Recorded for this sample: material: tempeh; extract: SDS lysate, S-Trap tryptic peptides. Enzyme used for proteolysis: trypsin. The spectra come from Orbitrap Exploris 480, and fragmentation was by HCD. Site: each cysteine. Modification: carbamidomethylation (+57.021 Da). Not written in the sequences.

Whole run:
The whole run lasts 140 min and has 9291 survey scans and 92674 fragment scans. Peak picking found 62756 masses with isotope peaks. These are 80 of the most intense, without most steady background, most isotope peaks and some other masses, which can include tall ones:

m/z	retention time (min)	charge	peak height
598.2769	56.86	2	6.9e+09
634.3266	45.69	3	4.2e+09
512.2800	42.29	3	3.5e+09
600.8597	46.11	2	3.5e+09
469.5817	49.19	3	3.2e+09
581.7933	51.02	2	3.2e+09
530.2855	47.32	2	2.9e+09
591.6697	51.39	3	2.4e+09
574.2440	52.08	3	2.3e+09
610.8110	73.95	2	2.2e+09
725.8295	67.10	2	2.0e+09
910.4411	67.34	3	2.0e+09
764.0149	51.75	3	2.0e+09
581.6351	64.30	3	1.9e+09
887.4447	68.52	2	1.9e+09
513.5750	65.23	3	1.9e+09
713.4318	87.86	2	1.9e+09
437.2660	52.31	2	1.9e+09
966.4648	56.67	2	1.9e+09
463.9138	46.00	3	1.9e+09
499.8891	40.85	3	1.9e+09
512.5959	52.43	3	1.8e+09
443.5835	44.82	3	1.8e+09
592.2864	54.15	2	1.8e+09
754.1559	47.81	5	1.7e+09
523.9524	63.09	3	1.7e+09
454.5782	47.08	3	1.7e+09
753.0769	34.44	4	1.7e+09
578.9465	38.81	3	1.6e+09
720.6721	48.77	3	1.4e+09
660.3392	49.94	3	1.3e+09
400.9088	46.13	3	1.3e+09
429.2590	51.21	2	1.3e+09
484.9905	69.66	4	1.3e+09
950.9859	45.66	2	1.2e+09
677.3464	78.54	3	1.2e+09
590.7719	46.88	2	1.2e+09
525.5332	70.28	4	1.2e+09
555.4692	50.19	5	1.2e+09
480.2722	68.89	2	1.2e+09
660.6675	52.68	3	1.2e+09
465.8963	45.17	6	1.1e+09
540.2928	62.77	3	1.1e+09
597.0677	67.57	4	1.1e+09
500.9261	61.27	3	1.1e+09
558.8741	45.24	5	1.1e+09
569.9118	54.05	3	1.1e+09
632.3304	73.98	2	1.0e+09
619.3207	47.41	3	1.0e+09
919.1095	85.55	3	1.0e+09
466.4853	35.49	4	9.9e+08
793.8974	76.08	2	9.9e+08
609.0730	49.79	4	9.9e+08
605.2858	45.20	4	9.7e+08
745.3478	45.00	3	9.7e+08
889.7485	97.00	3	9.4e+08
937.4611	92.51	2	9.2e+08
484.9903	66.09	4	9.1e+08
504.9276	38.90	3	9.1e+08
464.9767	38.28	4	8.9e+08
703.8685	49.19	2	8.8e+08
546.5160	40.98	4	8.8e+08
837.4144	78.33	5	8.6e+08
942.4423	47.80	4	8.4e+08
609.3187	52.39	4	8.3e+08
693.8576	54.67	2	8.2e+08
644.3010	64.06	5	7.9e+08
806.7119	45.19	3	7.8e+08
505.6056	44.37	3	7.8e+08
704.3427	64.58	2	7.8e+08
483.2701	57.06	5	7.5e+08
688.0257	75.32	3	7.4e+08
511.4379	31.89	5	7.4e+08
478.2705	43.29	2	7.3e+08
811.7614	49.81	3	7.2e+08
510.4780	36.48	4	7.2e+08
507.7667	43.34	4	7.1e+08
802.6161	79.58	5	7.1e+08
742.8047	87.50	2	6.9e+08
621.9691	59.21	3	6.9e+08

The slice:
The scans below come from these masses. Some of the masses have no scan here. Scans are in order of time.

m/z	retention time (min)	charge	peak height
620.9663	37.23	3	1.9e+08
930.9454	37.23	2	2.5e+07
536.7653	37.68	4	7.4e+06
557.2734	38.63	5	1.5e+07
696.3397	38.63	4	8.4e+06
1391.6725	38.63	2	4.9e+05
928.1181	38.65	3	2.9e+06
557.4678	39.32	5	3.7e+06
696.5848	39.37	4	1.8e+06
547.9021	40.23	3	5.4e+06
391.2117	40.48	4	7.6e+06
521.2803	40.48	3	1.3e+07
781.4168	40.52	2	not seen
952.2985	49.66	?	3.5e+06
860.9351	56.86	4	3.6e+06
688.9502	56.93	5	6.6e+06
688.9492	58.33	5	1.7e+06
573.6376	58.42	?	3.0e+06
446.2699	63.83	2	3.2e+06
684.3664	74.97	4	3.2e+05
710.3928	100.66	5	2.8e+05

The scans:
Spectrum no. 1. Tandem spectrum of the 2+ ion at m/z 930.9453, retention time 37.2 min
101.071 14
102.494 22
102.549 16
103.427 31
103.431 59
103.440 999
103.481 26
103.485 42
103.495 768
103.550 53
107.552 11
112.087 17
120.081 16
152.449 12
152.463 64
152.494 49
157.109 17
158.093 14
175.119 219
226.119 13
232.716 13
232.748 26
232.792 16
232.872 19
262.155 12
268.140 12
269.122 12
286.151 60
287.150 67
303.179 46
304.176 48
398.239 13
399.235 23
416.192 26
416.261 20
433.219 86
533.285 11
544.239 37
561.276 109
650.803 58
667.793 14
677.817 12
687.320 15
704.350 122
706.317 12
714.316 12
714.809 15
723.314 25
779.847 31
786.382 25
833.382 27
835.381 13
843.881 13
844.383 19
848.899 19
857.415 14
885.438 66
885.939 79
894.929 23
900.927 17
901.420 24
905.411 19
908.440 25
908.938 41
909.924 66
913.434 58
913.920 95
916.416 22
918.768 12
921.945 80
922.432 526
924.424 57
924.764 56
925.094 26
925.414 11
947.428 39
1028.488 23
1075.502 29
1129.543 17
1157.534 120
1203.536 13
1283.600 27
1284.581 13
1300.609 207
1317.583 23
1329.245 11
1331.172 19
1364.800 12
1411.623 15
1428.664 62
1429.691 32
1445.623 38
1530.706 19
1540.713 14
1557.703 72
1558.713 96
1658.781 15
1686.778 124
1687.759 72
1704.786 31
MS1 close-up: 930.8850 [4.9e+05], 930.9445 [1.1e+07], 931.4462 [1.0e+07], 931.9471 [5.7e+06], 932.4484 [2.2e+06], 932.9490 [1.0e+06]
What it could be:
  FREQPQQNECQIQR: 99%
Peak assignments: y(1) 175.119, y(2) 303.179, y(3) 416.261, y(5) 704.350, y(6) 833.382, y(7) 947.428, y(8) 1075.502, y(9) 1203.536, y(10) 1300.609, y(10)^2 650.803, y(11) 1428.664, y(12) 1557.703, y(13)^2 857.415, b(2) 304.176, b(3) 433.219, b(4) 561.276, b(6) 786.382, b(8) 1028.488, b(9) 1157.534, b(10) 1317.583, b(11) 1445.623, b(11)^2 723.314, b(12) 1558.713, b(12)^2 779.847, b(13) 1686.778, b(13)^2 843.881, y(1)-H2O 157.109, y(1)-NH3 158.093, y(2)-NH3 286.151, y(3)-NH3 399.235, y(5)-NH3 687.320, y(10)-NH3 1283.600, y(11)-NH3 1411.623, y(11)-NH3^2 706.317, y(13)-NH3^2 848.899, b(2)-NH3 287.150, b(3)-NH3 416.192, b(11)-H2O^2 714.316, b(11)-NH3^2 714.809, b(12)-H2O 1540.713, b(13)-NH3^2 835.381, a(4) 533.285, a(9) 1129.543, a(12) 1530.706, parent-H2O^2 921.945, parent-NH3^2 922.432, internal QP 226.119, Imm-Q 101.071, Imm-R-NH3 112.087, Imm-F 120.081, b(13)^2+i 844.383

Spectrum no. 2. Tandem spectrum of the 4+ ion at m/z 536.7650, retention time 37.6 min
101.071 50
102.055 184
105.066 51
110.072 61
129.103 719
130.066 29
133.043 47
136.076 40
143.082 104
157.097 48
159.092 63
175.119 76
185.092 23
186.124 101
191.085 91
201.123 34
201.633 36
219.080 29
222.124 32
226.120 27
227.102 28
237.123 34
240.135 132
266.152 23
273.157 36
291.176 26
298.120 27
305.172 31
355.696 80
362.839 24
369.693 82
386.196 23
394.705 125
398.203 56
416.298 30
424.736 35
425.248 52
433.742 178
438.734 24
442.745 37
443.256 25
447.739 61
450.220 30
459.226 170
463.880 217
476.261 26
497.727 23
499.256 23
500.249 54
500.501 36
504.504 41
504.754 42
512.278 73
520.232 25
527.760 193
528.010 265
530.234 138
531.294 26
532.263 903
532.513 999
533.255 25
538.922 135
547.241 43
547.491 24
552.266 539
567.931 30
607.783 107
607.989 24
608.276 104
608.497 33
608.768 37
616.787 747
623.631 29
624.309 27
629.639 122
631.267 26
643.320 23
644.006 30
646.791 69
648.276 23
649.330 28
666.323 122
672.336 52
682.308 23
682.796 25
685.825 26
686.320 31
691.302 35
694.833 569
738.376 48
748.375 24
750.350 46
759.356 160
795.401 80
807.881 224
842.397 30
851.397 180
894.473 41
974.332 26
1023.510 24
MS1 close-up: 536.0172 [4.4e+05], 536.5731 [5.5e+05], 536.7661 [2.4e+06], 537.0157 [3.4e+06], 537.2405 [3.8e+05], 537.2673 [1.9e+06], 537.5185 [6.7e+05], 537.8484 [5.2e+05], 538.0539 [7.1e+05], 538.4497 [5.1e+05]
What it could be:
  EKGKSPEGVEWEQEEARR: 99%
Peak assignments: y(1) 175.119, y(3)^2 201.633, y(4)^2 266.152, y(6)^2 394.705, y(7)^2 459.226, y(8)^2 552.266, y(9)^2 616.787, y(10)^2 666.323, y(11)^2 694.833, y(12)^2 759.356, y(13)^2 807.881, y(13)^3 538.922, y(14)^2 851.397, y(14)^3 567.931, y(16)^3 629.639, y(17)^3 672.336, y(17)^4 504.504, y(5)-NH3 643.320, y(6)-NH3^2 386.196, y(7)-H2O^2 450.220, y(9)-H2O^2 607.783, y(9)-NH3^2 608.276, y(11)-H2O^2 685.825, y(11)-NH3^2 686.320, y(12)-H2O^2 750.350, y(14)-H2O^2 842.397, b(2)-H2O 240.135, b(4)-H2O 425.248, b(5)-H2O 512.278, b(6)-H2O^2 305.172, b(7)-H2O 738.376, b(7)-H2O^2 369.693, b(8)-H2O 795.401, b(8)-H2O^2 398.203, b(9)-H2O 894.473, b(9)-H2O^2 447.739, b(10)-H2O 1023.510, a(1) 102.055, parent-H2O^4 532.263, parent-NH3^4 532.513, internal GV-CO 129.103, internal GV 157.097, internal SP 185.092, internal KG 186.124, internal PE 227.102, internal GKS 273.157, Imm-Q 101.071, Imm-W 159.092, y(17)^4+i 504.754

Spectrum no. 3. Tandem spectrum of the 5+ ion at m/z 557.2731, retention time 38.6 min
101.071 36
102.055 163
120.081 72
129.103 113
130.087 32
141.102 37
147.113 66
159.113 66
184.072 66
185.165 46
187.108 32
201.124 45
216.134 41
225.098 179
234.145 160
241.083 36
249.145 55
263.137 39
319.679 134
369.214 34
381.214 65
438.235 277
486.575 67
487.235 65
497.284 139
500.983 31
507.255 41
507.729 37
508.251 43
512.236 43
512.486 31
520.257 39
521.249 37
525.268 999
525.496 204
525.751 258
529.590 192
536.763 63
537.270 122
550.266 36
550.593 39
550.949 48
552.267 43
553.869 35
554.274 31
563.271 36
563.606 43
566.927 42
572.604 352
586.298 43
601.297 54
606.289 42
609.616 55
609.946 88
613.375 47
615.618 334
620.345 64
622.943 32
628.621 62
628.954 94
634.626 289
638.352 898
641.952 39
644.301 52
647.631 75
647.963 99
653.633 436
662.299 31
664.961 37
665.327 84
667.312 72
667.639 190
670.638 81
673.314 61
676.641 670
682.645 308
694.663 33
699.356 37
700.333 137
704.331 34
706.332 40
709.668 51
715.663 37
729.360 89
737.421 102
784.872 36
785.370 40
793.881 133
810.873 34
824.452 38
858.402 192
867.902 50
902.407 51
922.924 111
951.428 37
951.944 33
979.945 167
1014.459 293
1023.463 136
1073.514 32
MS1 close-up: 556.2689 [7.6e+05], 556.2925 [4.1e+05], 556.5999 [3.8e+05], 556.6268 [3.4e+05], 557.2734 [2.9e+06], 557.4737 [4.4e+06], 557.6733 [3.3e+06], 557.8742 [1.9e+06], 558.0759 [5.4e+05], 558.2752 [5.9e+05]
What it could be:
  SHGGRKQGQHQQQEEEGGSVLSGFSK: 99%
Peak assignments: y(1) 147.113, y(2) 234.145, y(3) 381.214, y(4) 438.235, y(5) 525.268, y(5)^2 263.137, y(6) 638.352, y(6)^2 319.679, y(7) 737.421, y(7)^2 369.214, y(8) 824.452, b(2) 225.098, b(10)^2 537.270, b(11)^2 601.297, b(12)^2 665.327, b(13)^2 729.360, b(13)^3 486.575, b(14)^2 793.881, b(14)^3 529.590, b(15)^2 858.402, b(15)^3 572.604, b(16)^2 922.924, b(16)^3 615.618, b(17)^2 951.428, b(17)^3 634.626, b(18)^2 979.945, b(18)^3 653.633, b(19)^2 1023.463, b(19)^3 682.645, b(20)^3 715.663, y(1)-H2O 129.103, y(1)-NH3 130.087, y(2)-H2O 216.134, y(5)-H2O 507.255, y(6)-H2O 620.345, b(14)-H2O^2 784.872, b(14)-NH3^2 785.370, b(19)-H2O^2 1014.459, parent-NH3^5 553.869, internal SV-CO 159.113, internal SV 187.108, internal LS 201.124, Imm-Q 101.071, Imm-E 102.055, Imm-F 120.081

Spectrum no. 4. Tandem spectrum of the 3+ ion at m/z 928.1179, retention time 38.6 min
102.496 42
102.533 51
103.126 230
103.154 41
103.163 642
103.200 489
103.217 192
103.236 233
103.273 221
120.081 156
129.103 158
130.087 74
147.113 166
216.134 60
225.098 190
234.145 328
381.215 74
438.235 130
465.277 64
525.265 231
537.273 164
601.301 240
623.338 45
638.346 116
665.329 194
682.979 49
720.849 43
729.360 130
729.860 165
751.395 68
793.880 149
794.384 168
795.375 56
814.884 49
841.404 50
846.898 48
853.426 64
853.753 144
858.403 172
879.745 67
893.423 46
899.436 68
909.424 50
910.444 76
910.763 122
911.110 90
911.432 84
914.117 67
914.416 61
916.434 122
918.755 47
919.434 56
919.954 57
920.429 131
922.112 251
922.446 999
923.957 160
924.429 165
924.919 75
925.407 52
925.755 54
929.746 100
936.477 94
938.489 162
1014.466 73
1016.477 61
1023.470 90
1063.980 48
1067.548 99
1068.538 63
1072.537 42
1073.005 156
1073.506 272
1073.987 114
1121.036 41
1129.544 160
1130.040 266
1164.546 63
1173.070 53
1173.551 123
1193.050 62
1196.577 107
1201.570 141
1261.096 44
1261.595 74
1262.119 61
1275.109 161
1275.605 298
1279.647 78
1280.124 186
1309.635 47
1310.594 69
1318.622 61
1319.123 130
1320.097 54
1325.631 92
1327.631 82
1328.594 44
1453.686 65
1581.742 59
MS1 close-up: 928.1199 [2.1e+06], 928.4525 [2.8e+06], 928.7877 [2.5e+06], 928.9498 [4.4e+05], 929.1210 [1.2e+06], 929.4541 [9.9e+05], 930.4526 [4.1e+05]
The same neutral mass as scan 3, in a different charge state and at about the same time. Recurring here: scan 3's b(15)^2, b(19)^2, y(1), y(2), y(3), y(4), y(5) and y(6).
What it could be:
  SHGGRKQGQHQQQEEEGGSVLSGFSK: 99%
Peak assignments: y(1) 147.113, y(2) 234.145, y(3) 381.215, y(4) 438.235, y(5) 525.265, y(6) 638.346, y(10) 938.489, y(11) 1067.548, y(12) 1196.577, y(13) 1325.631, y(14) 1453.686, y(15) 1581.742, y(19)^2 1016.477, b(2) 225.098, b(6) 623.338, b(7) 751.395, b(9) 936.477, b(10)^2 537.273, b(11)^2 601.301, b(12)^2 665.329, b(13)^2 729.360, b(14)^2 793.880, b(15)^2 858.403, b(19)^2 1023.470, b(20)^2 1073.005, b(21)^2 1129.544, b(22)^2 1173.070, b(24)^2 1275.109, b(25)^2 1318.622, y(1)-H2O 129.103, y(1)-NH3 130.087, y(2)-H2O 216.134, y(16)-NH3^2 846.898, b(13)-NH3^2 720.849, b(16)-NH3^2 914.416, b(19)-H2O^2 1014.466, b(20)-H2O^2 1063.980, b(21)-NH3^2 1121.036, b(22)-NH3^2 1164.546, b(23)-NH3^2 1193.050, parent-H2O^3 922.112, parent-NH3^3 922.446, Imm-F 120.081, b(13)^2+i 729.860, b(14)^2+i 794.384, b(20)^2+i 1073.506, b(21)^2+i 1130.040, b(24)^2+i 1275.605, b(25)^2+i 1319.123

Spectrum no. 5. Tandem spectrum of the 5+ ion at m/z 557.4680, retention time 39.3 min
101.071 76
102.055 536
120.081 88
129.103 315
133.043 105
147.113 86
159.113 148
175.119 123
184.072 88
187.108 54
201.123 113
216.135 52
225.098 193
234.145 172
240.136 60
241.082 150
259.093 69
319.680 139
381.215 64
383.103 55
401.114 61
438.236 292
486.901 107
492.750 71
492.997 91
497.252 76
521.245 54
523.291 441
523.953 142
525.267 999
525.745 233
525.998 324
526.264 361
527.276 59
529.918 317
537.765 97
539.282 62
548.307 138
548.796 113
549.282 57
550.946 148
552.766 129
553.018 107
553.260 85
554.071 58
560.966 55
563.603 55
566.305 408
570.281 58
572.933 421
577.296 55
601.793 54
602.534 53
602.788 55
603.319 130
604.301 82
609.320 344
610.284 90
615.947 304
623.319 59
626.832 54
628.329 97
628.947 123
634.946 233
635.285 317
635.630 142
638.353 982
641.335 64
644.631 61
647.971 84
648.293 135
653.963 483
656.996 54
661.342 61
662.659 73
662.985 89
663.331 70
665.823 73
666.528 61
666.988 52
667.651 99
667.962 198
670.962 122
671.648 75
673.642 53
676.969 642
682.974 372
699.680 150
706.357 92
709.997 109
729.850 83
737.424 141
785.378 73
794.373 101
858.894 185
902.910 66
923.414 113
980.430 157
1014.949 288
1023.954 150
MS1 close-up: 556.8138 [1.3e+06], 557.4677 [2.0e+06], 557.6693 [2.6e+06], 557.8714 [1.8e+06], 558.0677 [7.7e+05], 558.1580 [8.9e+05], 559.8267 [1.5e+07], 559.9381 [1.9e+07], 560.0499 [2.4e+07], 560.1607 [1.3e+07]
What it could be:
  SHGGRKQ[Deamidated]GQHQQQEEEGGSVLSGFSK: 50%
  SHGGRKQGQ[Deamidated]HQQQEEEGGSVLSGFSK: 40%
  SHGGRKQGQHQ[Deamidated]QQEEEGGSVLSGFSK: 5%
The doubt is over which residue is modified.
Peak assignments, assuming the first: y(1) 147.113, y(2) 234.145, y(3) 381.215, y(4) 438.236, y(5) 525.267, y(6) 638.353, y(6)^2 319.680, y(7) 737.424, b(2) 225.098, b(10)^2 537.765, b(11)^2 601.793, b(12)^2 665.823, b(13)^2 729.850, b(13)^3 486.901, b(14)^2 794.373, b(14)^3 529.918, b(15)^2 858.894, b(15)^3 572.933, b(16)^2 923.414, b(16)^3 615.947, b(18)^2 980.430, b(18)^3 653.963, b(19)^2 1023.954, b(19)^3 682.974, y(1)-H2O 129.103, y(2)-H2O 216.135, b(19)-H2O^2 1014.949, internal SV-CO 159.113, internal SV 187.108, internal LS 201.123, internal EE-H2O 241.082, internal EE 259.093, Imm-Q 101.071, Imm-E 102.055, Imm-F 120.081

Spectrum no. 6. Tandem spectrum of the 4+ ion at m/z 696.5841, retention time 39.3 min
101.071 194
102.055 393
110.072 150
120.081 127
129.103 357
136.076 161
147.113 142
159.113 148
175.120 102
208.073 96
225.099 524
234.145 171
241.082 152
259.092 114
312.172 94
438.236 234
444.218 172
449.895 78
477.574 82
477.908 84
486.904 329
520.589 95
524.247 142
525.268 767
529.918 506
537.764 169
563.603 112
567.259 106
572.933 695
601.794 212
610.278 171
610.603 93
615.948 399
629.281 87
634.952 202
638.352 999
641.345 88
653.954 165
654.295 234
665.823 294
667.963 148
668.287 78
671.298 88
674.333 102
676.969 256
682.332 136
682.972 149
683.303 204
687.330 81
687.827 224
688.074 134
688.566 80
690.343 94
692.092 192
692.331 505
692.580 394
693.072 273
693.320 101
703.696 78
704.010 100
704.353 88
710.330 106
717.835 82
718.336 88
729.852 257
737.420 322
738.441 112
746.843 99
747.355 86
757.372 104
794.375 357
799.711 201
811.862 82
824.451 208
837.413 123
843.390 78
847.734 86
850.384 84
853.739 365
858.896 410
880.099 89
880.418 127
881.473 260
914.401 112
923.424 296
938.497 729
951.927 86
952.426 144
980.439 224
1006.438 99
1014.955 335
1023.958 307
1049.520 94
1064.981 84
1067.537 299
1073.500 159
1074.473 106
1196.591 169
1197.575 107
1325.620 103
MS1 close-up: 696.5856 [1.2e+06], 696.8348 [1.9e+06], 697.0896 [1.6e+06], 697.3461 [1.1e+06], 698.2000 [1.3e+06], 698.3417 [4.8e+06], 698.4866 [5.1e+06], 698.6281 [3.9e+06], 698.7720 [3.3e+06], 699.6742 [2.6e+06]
Relative to scan 4, this peptide measures about 0.98 Da heavier. The peaks in common include scan 4's y(2), y(4), y(5), y(6), y(10), y(11), y(12) and y(13). Shifted by that mass, divided by the ion's charge: that scan's b(10)^2 to 537.764, b(11)^2 to 601.794, b(12)^2 to 665.823, b(13)^2 to 729.852, b(14)^2 to 794.375.
What it could be:
  SHGGRKQ[Deamidated]GQHQQQEEEGGSVLSGFSK: 50%
  SHGGRKQGQ[Deamidated]HQQQEEEGGSVLSGFSK: 40%
The doubt is over which residue is modified.
Peak assignments, assuming the first: y(1) 147.113, y(2) 234.145, y(4) 438.236, y(5) 525.268, y(6) 638.352, y(7) 737.420, y(8) 824.451, y(9) 881.473, y(10) 938.497, y(11) 1067.537, y(12) 1196.591, y(13) 1325.620, y(24)^3 853.739, b(2) 225.099, b(6)^2 312.172, b(10)^2 537.764, b(11)^2 601.794, b(12)^2 665.823, b(12)^3 444.218, b(13)^2 729.852, b(13)^3 486.904, b(14)^2 794.375, b(14)^3 529.918, b(15)^2 858.896, b(15)^3 572.933, b(16)^2 923.424, b(16)^3 615.948, b(17)^2 951.927, b(17)^3 634.952, b(18)^2 980.439, b(19)^2 1023.958, b(19)^3 682.972, y(1)-H2O 129.103, y(11)-H2O 1049.520, y(14)-H2O^2 718.336, b(15)-NH3^2 850.384, b(19)-H2O^2 1014.955, b(20)-NH3^2 1064.981, parent-NH3^4 692.331, internal EE-H2O 241.082, internal EE 259.092, Imm-Q 101.071, Imm-E 102.055, Imm-H 110.072, Imm-F 120.081, b(19)^3+i 683.303, parent-NH3^4+i 692.580, b(17)^2+i 952.426

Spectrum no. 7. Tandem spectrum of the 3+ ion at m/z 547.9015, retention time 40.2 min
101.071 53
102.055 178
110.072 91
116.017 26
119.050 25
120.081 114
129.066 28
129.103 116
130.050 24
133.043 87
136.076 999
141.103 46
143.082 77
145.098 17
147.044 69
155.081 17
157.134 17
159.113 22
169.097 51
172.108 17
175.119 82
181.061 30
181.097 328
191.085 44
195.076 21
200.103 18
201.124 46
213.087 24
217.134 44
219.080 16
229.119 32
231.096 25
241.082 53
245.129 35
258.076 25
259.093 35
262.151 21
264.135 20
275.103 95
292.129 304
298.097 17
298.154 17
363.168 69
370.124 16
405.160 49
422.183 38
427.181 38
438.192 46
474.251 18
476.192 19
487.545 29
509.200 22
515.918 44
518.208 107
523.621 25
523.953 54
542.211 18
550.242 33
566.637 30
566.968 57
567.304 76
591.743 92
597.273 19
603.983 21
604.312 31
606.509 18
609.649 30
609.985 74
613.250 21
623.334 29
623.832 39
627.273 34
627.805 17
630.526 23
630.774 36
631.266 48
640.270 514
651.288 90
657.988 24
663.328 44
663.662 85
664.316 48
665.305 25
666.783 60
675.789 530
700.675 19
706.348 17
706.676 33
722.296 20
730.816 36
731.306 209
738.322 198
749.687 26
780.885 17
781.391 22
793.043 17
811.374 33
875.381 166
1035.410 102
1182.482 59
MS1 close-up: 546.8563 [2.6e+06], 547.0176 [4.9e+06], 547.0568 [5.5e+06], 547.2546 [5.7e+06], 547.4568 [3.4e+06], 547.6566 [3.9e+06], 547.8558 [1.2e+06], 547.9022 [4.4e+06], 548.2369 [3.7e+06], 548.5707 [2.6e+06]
What it could be:
  YQAPFCHSTQCSR: 99%
Peak assignments: y(1) 175.119, y(2) 262.151, y(3) 422.183, y(4) 550.242, y(5) 651.288, y(6) 738.322, y(7) 875.381, y(7)^2 438.192, y(8) 1035.410, y(8)^2 518.208, y(9) 1182.482, y(9)^2 591.743, y(10)^2 640.270, y(10)^3 427.181, y(11)^2 675.789, b(2) 292.129, b(3) 363.168, y(3)-NH3 405.160, y(8)-H2O^2 509.200, y(10)-H2O^2 631.266, y(11)-H2O^2 666.783, y(12)-H2O^2 730.816, y(12)-NH3^2 731.306, b(2)-NH3 275.103, a(2) 264.135, internal AP-CO 141.103, internal AP 169.097, internal QA-CO 172.108, internal QA 200.103, internal PF-CO 217.134, internal PF 245.129, internal CH 298.097, Imm-Q 101.071, Imm-H 110.072, Imm-F 120.081, Imm-C(cam) 133.043, Imm-Y 136.076

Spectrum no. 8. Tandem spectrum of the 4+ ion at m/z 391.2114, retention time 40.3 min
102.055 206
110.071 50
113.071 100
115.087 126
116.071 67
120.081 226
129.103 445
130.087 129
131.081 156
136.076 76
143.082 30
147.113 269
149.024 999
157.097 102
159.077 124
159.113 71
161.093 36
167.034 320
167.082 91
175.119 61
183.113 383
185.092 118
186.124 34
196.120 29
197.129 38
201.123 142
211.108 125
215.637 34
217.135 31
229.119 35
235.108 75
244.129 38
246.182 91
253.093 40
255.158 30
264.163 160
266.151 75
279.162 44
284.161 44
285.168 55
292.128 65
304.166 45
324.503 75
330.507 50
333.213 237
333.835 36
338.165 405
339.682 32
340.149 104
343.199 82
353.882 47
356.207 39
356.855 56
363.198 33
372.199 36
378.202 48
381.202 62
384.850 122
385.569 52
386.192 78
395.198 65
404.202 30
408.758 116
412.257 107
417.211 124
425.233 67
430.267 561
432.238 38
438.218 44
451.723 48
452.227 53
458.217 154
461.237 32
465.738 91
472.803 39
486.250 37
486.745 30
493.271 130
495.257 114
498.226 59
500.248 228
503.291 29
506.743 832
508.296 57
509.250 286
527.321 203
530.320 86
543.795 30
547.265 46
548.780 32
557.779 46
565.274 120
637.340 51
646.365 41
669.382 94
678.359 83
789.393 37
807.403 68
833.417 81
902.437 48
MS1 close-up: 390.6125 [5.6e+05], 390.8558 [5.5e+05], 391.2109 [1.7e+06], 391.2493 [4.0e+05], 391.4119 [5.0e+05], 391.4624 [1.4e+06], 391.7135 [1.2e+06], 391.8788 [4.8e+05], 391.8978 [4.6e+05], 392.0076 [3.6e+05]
What it could be:
  EVELKHDPSPPSVK: 99%
Peak assignments: y(1) 147.113, y(2) 246.182, y(3) 333.213, y(4) 430.267, y(4)^2 215.637, y(5) 527.321, y(5)^2 264.163, y(7)^2 356.207, b(2) 229.119, y(1)-H2O 129.103, y(1)-NH3 130.087, y(4)-H2O 412.257, y(5)-H2O^2 255.158, b(2)-H2O 211.108, b(3)-H2O 340.149, b(7)-H2O 833.417, b(7)-H2O^2 417.211, b(8)-H2O^2 465.738, b(9)-H2O^2 509.250, b(10)-H2O^2 557.779, a(1) 102.055, a(2) 201.123, internal PSV-H2O 266.151, internal PSV 284.161, Imm-H 110.071

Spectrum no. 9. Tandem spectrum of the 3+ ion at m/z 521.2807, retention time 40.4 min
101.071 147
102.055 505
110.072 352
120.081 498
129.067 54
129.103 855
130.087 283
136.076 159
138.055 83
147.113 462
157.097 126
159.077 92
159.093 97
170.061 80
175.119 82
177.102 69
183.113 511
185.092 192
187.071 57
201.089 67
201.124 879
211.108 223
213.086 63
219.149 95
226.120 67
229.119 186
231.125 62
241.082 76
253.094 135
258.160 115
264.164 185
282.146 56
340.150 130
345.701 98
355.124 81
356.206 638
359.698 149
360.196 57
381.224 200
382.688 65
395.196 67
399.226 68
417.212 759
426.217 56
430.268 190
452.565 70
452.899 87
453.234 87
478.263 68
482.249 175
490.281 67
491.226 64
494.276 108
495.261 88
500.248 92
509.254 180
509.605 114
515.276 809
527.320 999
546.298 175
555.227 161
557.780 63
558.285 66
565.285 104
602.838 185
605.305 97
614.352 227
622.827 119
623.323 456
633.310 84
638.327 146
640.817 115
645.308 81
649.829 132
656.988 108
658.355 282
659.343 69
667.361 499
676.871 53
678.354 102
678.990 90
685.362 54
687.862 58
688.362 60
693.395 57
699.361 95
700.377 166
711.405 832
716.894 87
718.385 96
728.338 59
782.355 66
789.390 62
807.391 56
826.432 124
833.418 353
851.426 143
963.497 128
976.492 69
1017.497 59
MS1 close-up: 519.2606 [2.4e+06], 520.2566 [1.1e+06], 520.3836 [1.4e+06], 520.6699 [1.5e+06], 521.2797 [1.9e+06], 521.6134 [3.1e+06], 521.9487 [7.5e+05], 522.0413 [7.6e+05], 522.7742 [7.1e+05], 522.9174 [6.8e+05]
Same neutral mass as scan 8, at another charge and at about the same time. Recurring here: scan 8's b(2), y(1), y(4), y(5), y(5)^2 and y(7)^2.
What it could be:
  EVELKHDPSPPSVK: 99%
Peak assignments: y(1) 147.113, y(4) 430.268, y(5) 527.320, y(5)^2 264.164, y(6) 614.352, y(7) 711.405, y(7)^2 356.206, y(8) 826.432, y(9) 963.497, y(9)^2 482.249, y(10)^2 546.298, y(11)^2 602.838, y(12)^2 667.361, y(13)^2 716.894, y(13)^3 478.263, b(2) 229.119, b(7) 851.426, b(7)^2 426.217, y(1)-H2O 129.103, y(1)-NH3 130.087, y(7)-H2O 693.395, y(12)-H2O^2 658.355, b(2)-H2O 211.108, b(3)-H2O 340.150, b(4)-H2O 453.234, b(6)-H2O 718.385, b(6)-H2O^2 359.698, b(7)-H2O 833.418, b(7)-H2O^2 417.212, b(9)-H2O 1017.497, b(9)-H2O^2 509.254, b(10)-H2O^2 557.780, b(12)-H2O^2 649.829, b(13)-H2O^2 699.361, a(1) 102.055, a(2) 201.124, parent-H2O^3 515.276, internal PS-CO 157.097, internal PS 185.092, internal DP 213.086, internal HD 253.094, internal PSP 282.146, internal LKHD 494.276, Imm-H 110.072, b(10)-H2O^2+i 558.285

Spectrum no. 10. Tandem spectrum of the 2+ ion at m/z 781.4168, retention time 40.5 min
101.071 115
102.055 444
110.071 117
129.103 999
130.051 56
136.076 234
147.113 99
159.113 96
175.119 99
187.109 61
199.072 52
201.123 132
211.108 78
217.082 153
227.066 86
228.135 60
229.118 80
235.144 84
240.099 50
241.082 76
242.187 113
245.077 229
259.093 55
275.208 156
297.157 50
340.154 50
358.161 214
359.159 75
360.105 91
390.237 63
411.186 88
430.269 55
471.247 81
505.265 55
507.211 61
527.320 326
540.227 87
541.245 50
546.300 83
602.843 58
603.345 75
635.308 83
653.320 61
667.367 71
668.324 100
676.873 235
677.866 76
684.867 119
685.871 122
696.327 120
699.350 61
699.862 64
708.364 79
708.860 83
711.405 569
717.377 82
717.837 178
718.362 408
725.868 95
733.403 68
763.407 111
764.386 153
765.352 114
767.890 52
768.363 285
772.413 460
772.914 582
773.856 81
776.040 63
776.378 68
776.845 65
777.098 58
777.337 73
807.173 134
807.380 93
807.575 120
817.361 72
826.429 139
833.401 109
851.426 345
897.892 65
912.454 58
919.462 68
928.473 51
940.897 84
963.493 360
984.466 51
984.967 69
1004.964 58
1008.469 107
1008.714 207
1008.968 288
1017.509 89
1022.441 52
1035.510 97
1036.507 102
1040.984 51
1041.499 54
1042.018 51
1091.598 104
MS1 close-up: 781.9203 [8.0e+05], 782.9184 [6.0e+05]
The same neutral mass as scan 9, at another charge and at about the same time. Shared peaks include that scan's y(4), y(5), y(7), y(8), y(9), y(10)^2, y(11)^2 and y(12)^2.
What it could be:
  EVELKHDPSPPSVK: 99%
Peak assignments: y(1) 147.113, y(4) 430.269, y(5) 527.320, y(7) 711.405, y(8) 826.429, y(9) 963.493, y(10) 1091.598, y(10)^2 546.300, y(11)^2 602.843, y(12)^2 667.367, b(2) 229.118, b(3) 358.161, b(4) 471.247, b(7) 851.426, b(9) 1035.510, b(13)^2 708.364, y(1)-H2O 129.103, b(2)-H2O 211.108, b(3)-H2O 340.154, b(9)-H2O 1017.509, b(13)-H2O^2 699.350, b(13)-NH3^2 699.862, a(1) 102.055, a(2) 201.123, parent-H2O^2 772.413, parent-NH3^2 772.914, Imm-H 110.071, y(11)^2+i 603.345, b(13)^2+i 708.860, b(9)+i 1036.507

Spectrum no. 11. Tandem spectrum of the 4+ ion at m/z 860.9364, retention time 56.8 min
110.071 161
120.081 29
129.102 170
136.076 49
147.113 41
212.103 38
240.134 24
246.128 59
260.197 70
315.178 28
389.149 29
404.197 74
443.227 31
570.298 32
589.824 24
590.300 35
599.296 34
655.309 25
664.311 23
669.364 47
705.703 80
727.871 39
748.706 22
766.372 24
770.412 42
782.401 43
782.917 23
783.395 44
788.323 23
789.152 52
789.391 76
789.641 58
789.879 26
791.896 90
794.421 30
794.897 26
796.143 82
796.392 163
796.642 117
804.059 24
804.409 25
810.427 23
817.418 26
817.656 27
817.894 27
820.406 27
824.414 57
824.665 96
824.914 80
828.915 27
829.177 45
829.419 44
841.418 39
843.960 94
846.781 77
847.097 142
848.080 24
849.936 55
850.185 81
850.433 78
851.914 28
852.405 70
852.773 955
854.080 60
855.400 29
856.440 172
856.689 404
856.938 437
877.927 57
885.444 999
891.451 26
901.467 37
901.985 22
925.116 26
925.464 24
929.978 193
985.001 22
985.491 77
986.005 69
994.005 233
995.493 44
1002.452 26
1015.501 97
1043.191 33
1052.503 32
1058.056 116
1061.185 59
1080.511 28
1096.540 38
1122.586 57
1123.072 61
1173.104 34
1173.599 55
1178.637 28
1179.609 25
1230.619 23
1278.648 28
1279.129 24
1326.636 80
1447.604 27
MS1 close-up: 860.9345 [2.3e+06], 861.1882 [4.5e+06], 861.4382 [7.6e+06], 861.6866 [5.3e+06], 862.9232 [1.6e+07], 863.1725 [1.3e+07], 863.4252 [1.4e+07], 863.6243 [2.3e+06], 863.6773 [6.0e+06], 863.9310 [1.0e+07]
What it could be:
  TGRGPTVTDPNTEKQGDVFYVPRDENLGHLK: 75%
Peak assignments: y(1) 147.113, y(2) 260.197, y(8) 925.464, y(10) 1178.637, y(10)^2 589.824, y(13)^2 794.421, y(14)^2 843.960, y(15)^2 901.467, y(16)^2 929.978, y(17)^2 994.005, y(18)^2 1058.056, y(18)^3 705.703, y(19)^2 1122.586, y(19)^3 748.706, y(20)^2 1173.104, y(20)^3 782.401, y(22)^2 1278.648, y(22)^3 852.773, b(3) 315.178, b(6) 570.298, b(7) 669.364, b(8) 770.412, b(9) 885.444, b(9)^2 443.227, b(11) 1096.540, b(12)^2 599.296, b(13) 1326.636, b(14)^2 727.871, b(15)^2 791.896, b(16)^2 820.406, b(17)^2 877.927, b(28)^3 1015.501, b(29)^3 1061.185, y(1)-H2O 129.102, y(17)-H2O^2 985.001, y(17)-NH3^2 985.491, b(12)-H2O^2 590.300, b(13)-NH3^2 655.309, b(15)-NH3^2 783.395, parent-H2O^4 856.440, parent-NH3^4 856.689, internal PN 212.103, Imm-H 110.071, Imm-F 120.081, Imm-Y 136.076, parent-NH3^4+i 856.938, y(20)^2+i 1173.599

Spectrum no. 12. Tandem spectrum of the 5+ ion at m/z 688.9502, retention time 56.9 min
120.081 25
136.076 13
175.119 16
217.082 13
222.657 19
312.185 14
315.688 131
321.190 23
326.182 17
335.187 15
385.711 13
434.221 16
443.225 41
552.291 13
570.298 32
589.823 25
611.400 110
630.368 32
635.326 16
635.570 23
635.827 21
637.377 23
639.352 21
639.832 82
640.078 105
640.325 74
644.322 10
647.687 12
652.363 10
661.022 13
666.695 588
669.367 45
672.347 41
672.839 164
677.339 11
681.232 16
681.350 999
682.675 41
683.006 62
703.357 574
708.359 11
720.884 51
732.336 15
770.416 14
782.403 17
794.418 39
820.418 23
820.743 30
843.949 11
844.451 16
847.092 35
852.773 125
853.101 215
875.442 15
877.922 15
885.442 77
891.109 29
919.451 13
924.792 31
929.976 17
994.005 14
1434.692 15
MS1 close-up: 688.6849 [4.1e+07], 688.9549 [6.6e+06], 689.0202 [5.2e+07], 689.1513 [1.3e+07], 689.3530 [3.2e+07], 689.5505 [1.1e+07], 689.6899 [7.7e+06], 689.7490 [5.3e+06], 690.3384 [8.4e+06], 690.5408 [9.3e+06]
What it could be:
  TGRGPTVTDPNTEKQGDVFYVPRDENLGHLK: 40%
Peak assignments: y(10)^2 589.823, y(11)^2 639.352, y(12)^2 720.884, y(13)^2 794.418, y(14)^2 843.949, y(16)^2 929.976, y(17)^2 994.005, y(20)^3 782.403, y(22)^3 852.773, y(23)^3 891.109, y(24)^3 924.792, b(6) 570.298, b(7) 669.367, b(7)^2 335.187, b(8) 770.416, b(8)^2 385.711, b(9) 885.442, b(9)^2 443.225, b(17)^2 877.922, b(6)-H2O 552.291, b(7)-H2O^2 326.182, b(9)-H2O^2 434.221, Imm-F 120.081, Imm-Y 136.076, y(14)^2+i 844.451, y(22)^3+i 853.101

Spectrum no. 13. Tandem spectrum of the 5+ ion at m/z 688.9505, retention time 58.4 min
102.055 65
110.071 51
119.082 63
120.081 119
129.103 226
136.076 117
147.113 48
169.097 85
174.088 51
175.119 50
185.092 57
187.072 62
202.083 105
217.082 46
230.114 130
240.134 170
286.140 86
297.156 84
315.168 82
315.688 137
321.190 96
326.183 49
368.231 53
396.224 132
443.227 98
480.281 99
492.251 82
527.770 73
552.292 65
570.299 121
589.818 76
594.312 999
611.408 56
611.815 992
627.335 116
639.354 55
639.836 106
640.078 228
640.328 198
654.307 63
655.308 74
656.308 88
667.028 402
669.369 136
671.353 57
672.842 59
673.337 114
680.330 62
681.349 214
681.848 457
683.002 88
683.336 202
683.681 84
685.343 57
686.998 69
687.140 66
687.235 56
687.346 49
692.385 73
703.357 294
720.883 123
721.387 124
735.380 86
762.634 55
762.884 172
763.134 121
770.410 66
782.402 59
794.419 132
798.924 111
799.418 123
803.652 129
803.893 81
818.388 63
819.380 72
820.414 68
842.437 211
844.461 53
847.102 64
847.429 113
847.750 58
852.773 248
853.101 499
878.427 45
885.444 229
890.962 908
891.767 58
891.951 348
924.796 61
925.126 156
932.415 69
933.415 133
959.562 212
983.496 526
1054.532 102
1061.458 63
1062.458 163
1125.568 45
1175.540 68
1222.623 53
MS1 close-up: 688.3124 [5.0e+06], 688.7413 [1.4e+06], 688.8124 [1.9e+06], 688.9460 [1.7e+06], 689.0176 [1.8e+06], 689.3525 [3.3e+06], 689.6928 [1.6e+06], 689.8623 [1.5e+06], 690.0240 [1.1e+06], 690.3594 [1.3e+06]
What it could be:
  TGRGPTVTDPNTEKQGDVFYVPRDENLGHLK: 40%
Peak assignments: y(1) 147.113, y(10)^2 589.818, y(11)^2 639.354, y(12)^2 720.883, y(13)^2 794.419, y(20)^3 782.402, y(22)^3 852.773, y(24)^3 924.796, b(6) 570.299, b(7) 669.369, b(8) 770.410, b(9) 885.444, b(9)^2 443.227, b(16)^2 820.414, y(1)-H2O 129.103, b(6)-H2O 552.292, b(7)-H2O^2 326.183, b(13)-NH3^2 655.308, parent-H2O^5 685.343, Imm-E 102.055, Imm-H 110.071, Imm-F 120.081, Imm-Y 136.076, y(12)^2+i 721.387, y(22)^3+i 853.101, y(24)^3+i 925.126

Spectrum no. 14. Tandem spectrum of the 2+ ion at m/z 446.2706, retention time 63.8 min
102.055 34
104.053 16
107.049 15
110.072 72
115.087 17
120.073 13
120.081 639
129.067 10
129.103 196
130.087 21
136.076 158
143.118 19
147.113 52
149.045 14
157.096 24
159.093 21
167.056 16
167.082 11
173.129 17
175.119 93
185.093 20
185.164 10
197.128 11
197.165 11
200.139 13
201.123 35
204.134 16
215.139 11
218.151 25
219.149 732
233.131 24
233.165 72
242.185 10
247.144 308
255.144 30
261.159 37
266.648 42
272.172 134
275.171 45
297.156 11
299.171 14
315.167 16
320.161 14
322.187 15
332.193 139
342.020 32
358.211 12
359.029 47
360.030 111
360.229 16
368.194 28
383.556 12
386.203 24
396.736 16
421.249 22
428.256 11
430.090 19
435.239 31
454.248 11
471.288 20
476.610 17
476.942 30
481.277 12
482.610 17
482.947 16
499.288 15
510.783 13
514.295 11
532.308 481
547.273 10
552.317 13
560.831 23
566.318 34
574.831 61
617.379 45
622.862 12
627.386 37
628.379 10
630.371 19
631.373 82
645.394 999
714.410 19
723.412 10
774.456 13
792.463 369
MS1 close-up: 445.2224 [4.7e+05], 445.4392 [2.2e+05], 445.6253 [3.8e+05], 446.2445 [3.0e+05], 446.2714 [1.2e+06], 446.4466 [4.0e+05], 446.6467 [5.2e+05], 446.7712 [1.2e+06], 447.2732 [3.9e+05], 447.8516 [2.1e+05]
What it could be:
  VFLSLGGAK: 99%
Peak assignments: y(1) 147.113, y(2) 218.151, y(3) 275.171, y(4) 332.193, y(6) 532.308, y(7) 645.394, y(8) 792.463, y(8)^2 396.736, b(2) 247.144, b(3) 360.229, y(1)-H2O 129.103, y(1)-NH3 130.087, y(2)-H2O 200.139, y(2)-NH3 201.123, y(4)-NH3 315.167, y(5)-NH3 428.256, y(6)-H2O 514.295, y(7)-H2O 627.386, y(8)-H2O 774.456, a(2) 219.149, internal GA 129.067, internal FL-CO 233.165, internal FL 261.159, internal LGGA 299.171, Imm-F 120.081

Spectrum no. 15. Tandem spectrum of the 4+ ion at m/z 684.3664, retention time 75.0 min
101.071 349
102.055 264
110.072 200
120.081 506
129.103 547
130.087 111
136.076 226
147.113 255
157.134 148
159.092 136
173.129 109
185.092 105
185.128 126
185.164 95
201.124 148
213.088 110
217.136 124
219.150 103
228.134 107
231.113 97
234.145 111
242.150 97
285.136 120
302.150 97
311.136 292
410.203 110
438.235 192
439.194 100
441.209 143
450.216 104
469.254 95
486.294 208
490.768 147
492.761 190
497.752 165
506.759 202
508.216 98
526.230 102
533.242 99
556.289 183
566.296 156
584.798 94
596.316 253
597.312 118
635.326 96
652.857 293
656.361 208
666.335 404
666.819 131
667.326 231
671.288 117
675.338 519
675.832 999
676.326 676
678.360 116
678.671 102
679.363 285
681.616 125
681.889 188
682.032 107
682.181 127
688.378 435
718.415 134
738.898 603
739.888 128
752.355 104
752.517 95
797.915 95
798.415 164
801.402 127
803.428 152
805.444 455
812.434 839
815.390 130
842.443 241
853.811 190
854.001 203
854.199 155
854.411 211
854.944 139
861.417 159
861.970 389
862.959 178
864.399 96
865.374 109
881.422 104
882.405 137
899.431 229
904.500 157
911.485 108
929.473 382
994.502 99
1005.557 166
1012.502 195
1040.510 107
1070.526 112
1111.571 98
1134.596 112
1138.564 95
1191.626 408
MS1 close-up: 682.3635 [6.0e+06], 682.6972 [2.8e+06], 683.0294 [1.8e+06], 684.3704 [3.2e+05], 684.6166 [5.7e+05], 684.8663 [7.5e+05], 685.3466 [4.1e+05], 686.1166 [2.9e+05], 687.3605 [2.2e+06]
What it could be:
  NPQKEGTGSIVFTAIGETVSSAGEKVK: 99%
Peak assignments: y(1) 147.113, y(7) 718.415, y(8) 805.444, y(9) 904.500, y(10) 1005.557, y(11) 1134.596, y(12) 1191.626, y(12)^2 596.316, y(13)^2 652.857, y(14)^2 688.378, y(15)^2 738.898, y(16)^2 812.434, y(17)^2 861.970, b(9) 899.431, b(9)^2 450.216, b(10) 1012.502, b(10)^2 506.759, b(11) 1111.571, b(11)^2 556.289, y(1)-H2O 129.103, y(1)-NH3 130.087, y(4)-NH3 486.294, y(14)-H2O^2 679.363, y(16)-H2O^2 803.428, b(9)-H2O 881.422, b(9)-NH3 882.405, b(9)-H2O^2 441.209, b(10)-H2O 994.502, b(10)-H2O^2 497.752, internal AIG 242.150, Imm-Q 101.071, Imm-E 102.055, Imm-F 120.081

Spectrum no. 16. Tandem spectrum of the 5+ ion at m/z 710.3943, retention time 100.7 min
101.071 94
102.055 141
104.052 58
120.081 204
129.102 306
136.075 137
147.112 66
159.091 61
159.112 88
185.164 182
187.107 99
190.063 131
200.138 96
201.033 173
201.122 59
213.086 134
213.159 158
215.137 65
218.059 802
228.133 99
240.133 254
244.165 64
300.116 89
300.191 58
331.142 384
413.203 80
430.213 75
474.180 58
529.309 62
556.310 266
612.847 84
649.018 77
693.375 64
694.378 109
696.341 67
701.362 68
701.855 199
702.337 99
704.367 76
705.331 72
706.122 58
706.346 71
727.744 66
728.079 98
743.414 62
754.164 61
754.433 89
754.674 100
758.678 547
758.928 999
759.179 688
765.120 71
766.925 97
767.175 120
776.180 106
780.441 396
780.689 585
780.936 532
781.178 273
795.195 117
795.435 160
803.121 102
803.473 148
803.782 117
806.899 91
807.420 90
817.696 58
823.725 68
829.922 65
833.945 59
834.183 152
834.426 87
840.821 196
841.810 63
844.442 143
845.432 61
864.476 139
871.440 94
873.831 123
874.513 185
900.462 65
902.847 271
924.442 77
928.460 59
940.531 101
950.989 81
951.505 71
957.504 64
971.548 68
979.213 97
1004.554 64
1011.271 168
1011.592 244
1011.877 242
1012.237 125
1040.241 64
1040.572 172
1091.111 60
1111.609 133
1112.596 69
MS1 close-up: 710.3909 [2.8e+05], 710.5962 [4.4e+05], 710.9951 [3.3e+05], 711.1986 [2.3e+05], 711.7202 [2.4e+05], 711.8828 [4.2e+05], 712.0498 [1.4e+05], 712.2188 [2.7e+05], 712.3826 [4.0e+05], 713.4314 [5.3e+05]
What it could be:
  GCIVSPDLSVLNLVIVKKGESDLPGLTDVEKPR: 99%
Peak assignments: y(4) 529.309, y(6) 743.414, y(7) 844.442, y(10) 1111.609, y(10)^2 556.310, y(11)^2 612.847, y(15)^2 806.899, y(19)^3 694.378, y(21)^3 765.120, y(22)^3 803.121, y(23)^3 840.821, y(24)^3 873.831, y(25)^3 902.847, y(26)^3 940.531, y(29)^3 1040.241, b(2) 218.059, b(3) 331.142, b(4) 430.213, b(25)^3 864.476, a(2) 190.063, internal SPD 300.116, internal IVS 300.191, internal SPDL 413.203, Imm-E 102.055, y(29)^3+i 1040.572

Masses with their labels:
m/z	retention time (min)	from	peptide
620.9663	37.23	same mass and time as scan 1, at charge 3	FREQPQQNECQIQR
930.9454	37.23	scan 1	FREQPQQNECQIQR
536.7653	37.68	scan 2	EKGKSPEGVEWEQEEARR
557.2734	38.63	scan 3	SHGGRKQGQHQQQEEEGGSVLSGFSK
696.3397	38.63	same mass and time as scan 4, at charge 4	SHGGRKQGQHQQQEEEGGSVLSGFSK
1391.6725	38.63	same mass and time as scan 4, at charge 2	SHGGRKQGQHQQQEEEGGSVLSGFSK
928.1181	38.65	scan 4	SHGGRKQGQHQQQEEEGGSVLSGFSK
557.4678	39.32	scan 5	SHGGRKQ[Deamidated]GQHQQQEEEGGSVLSGFSK (site uncertain)
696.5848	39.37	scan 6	SHGGRKQ[Deamidated]GQHQQQEEEGGSVLSGFSK (site uncertain)
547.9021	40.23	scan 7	YQAPFCHSTQCSR
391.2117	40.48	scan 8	EVELKHDPSPPSVK
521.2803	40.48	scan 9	EVELKHDPSPPSVK
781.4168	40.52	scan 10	EVELKHDPSPPSVK
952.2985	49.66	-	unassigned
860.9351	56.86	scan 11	TGRGPTVTDPNTEKQGDVFYVPRDENLGHLK (uncertain)
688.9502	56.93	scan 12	TGRGPTVTDPNTEKQGDVFYVPRDENLGHLK (only a guess)
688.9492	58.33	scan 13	TGRGPTVTDPNTEKQGDVFYVPRDENLGHLK (only a guess)
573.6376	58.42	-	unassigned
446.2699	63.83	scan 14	VFLSLGGAK
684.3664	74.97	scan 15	NPQKEGTGSIVFTAIGETVSSAGEKVK
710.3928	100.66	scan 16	GCIVSPDLSVLNLVIVKKGESDLPGLTDVEKPR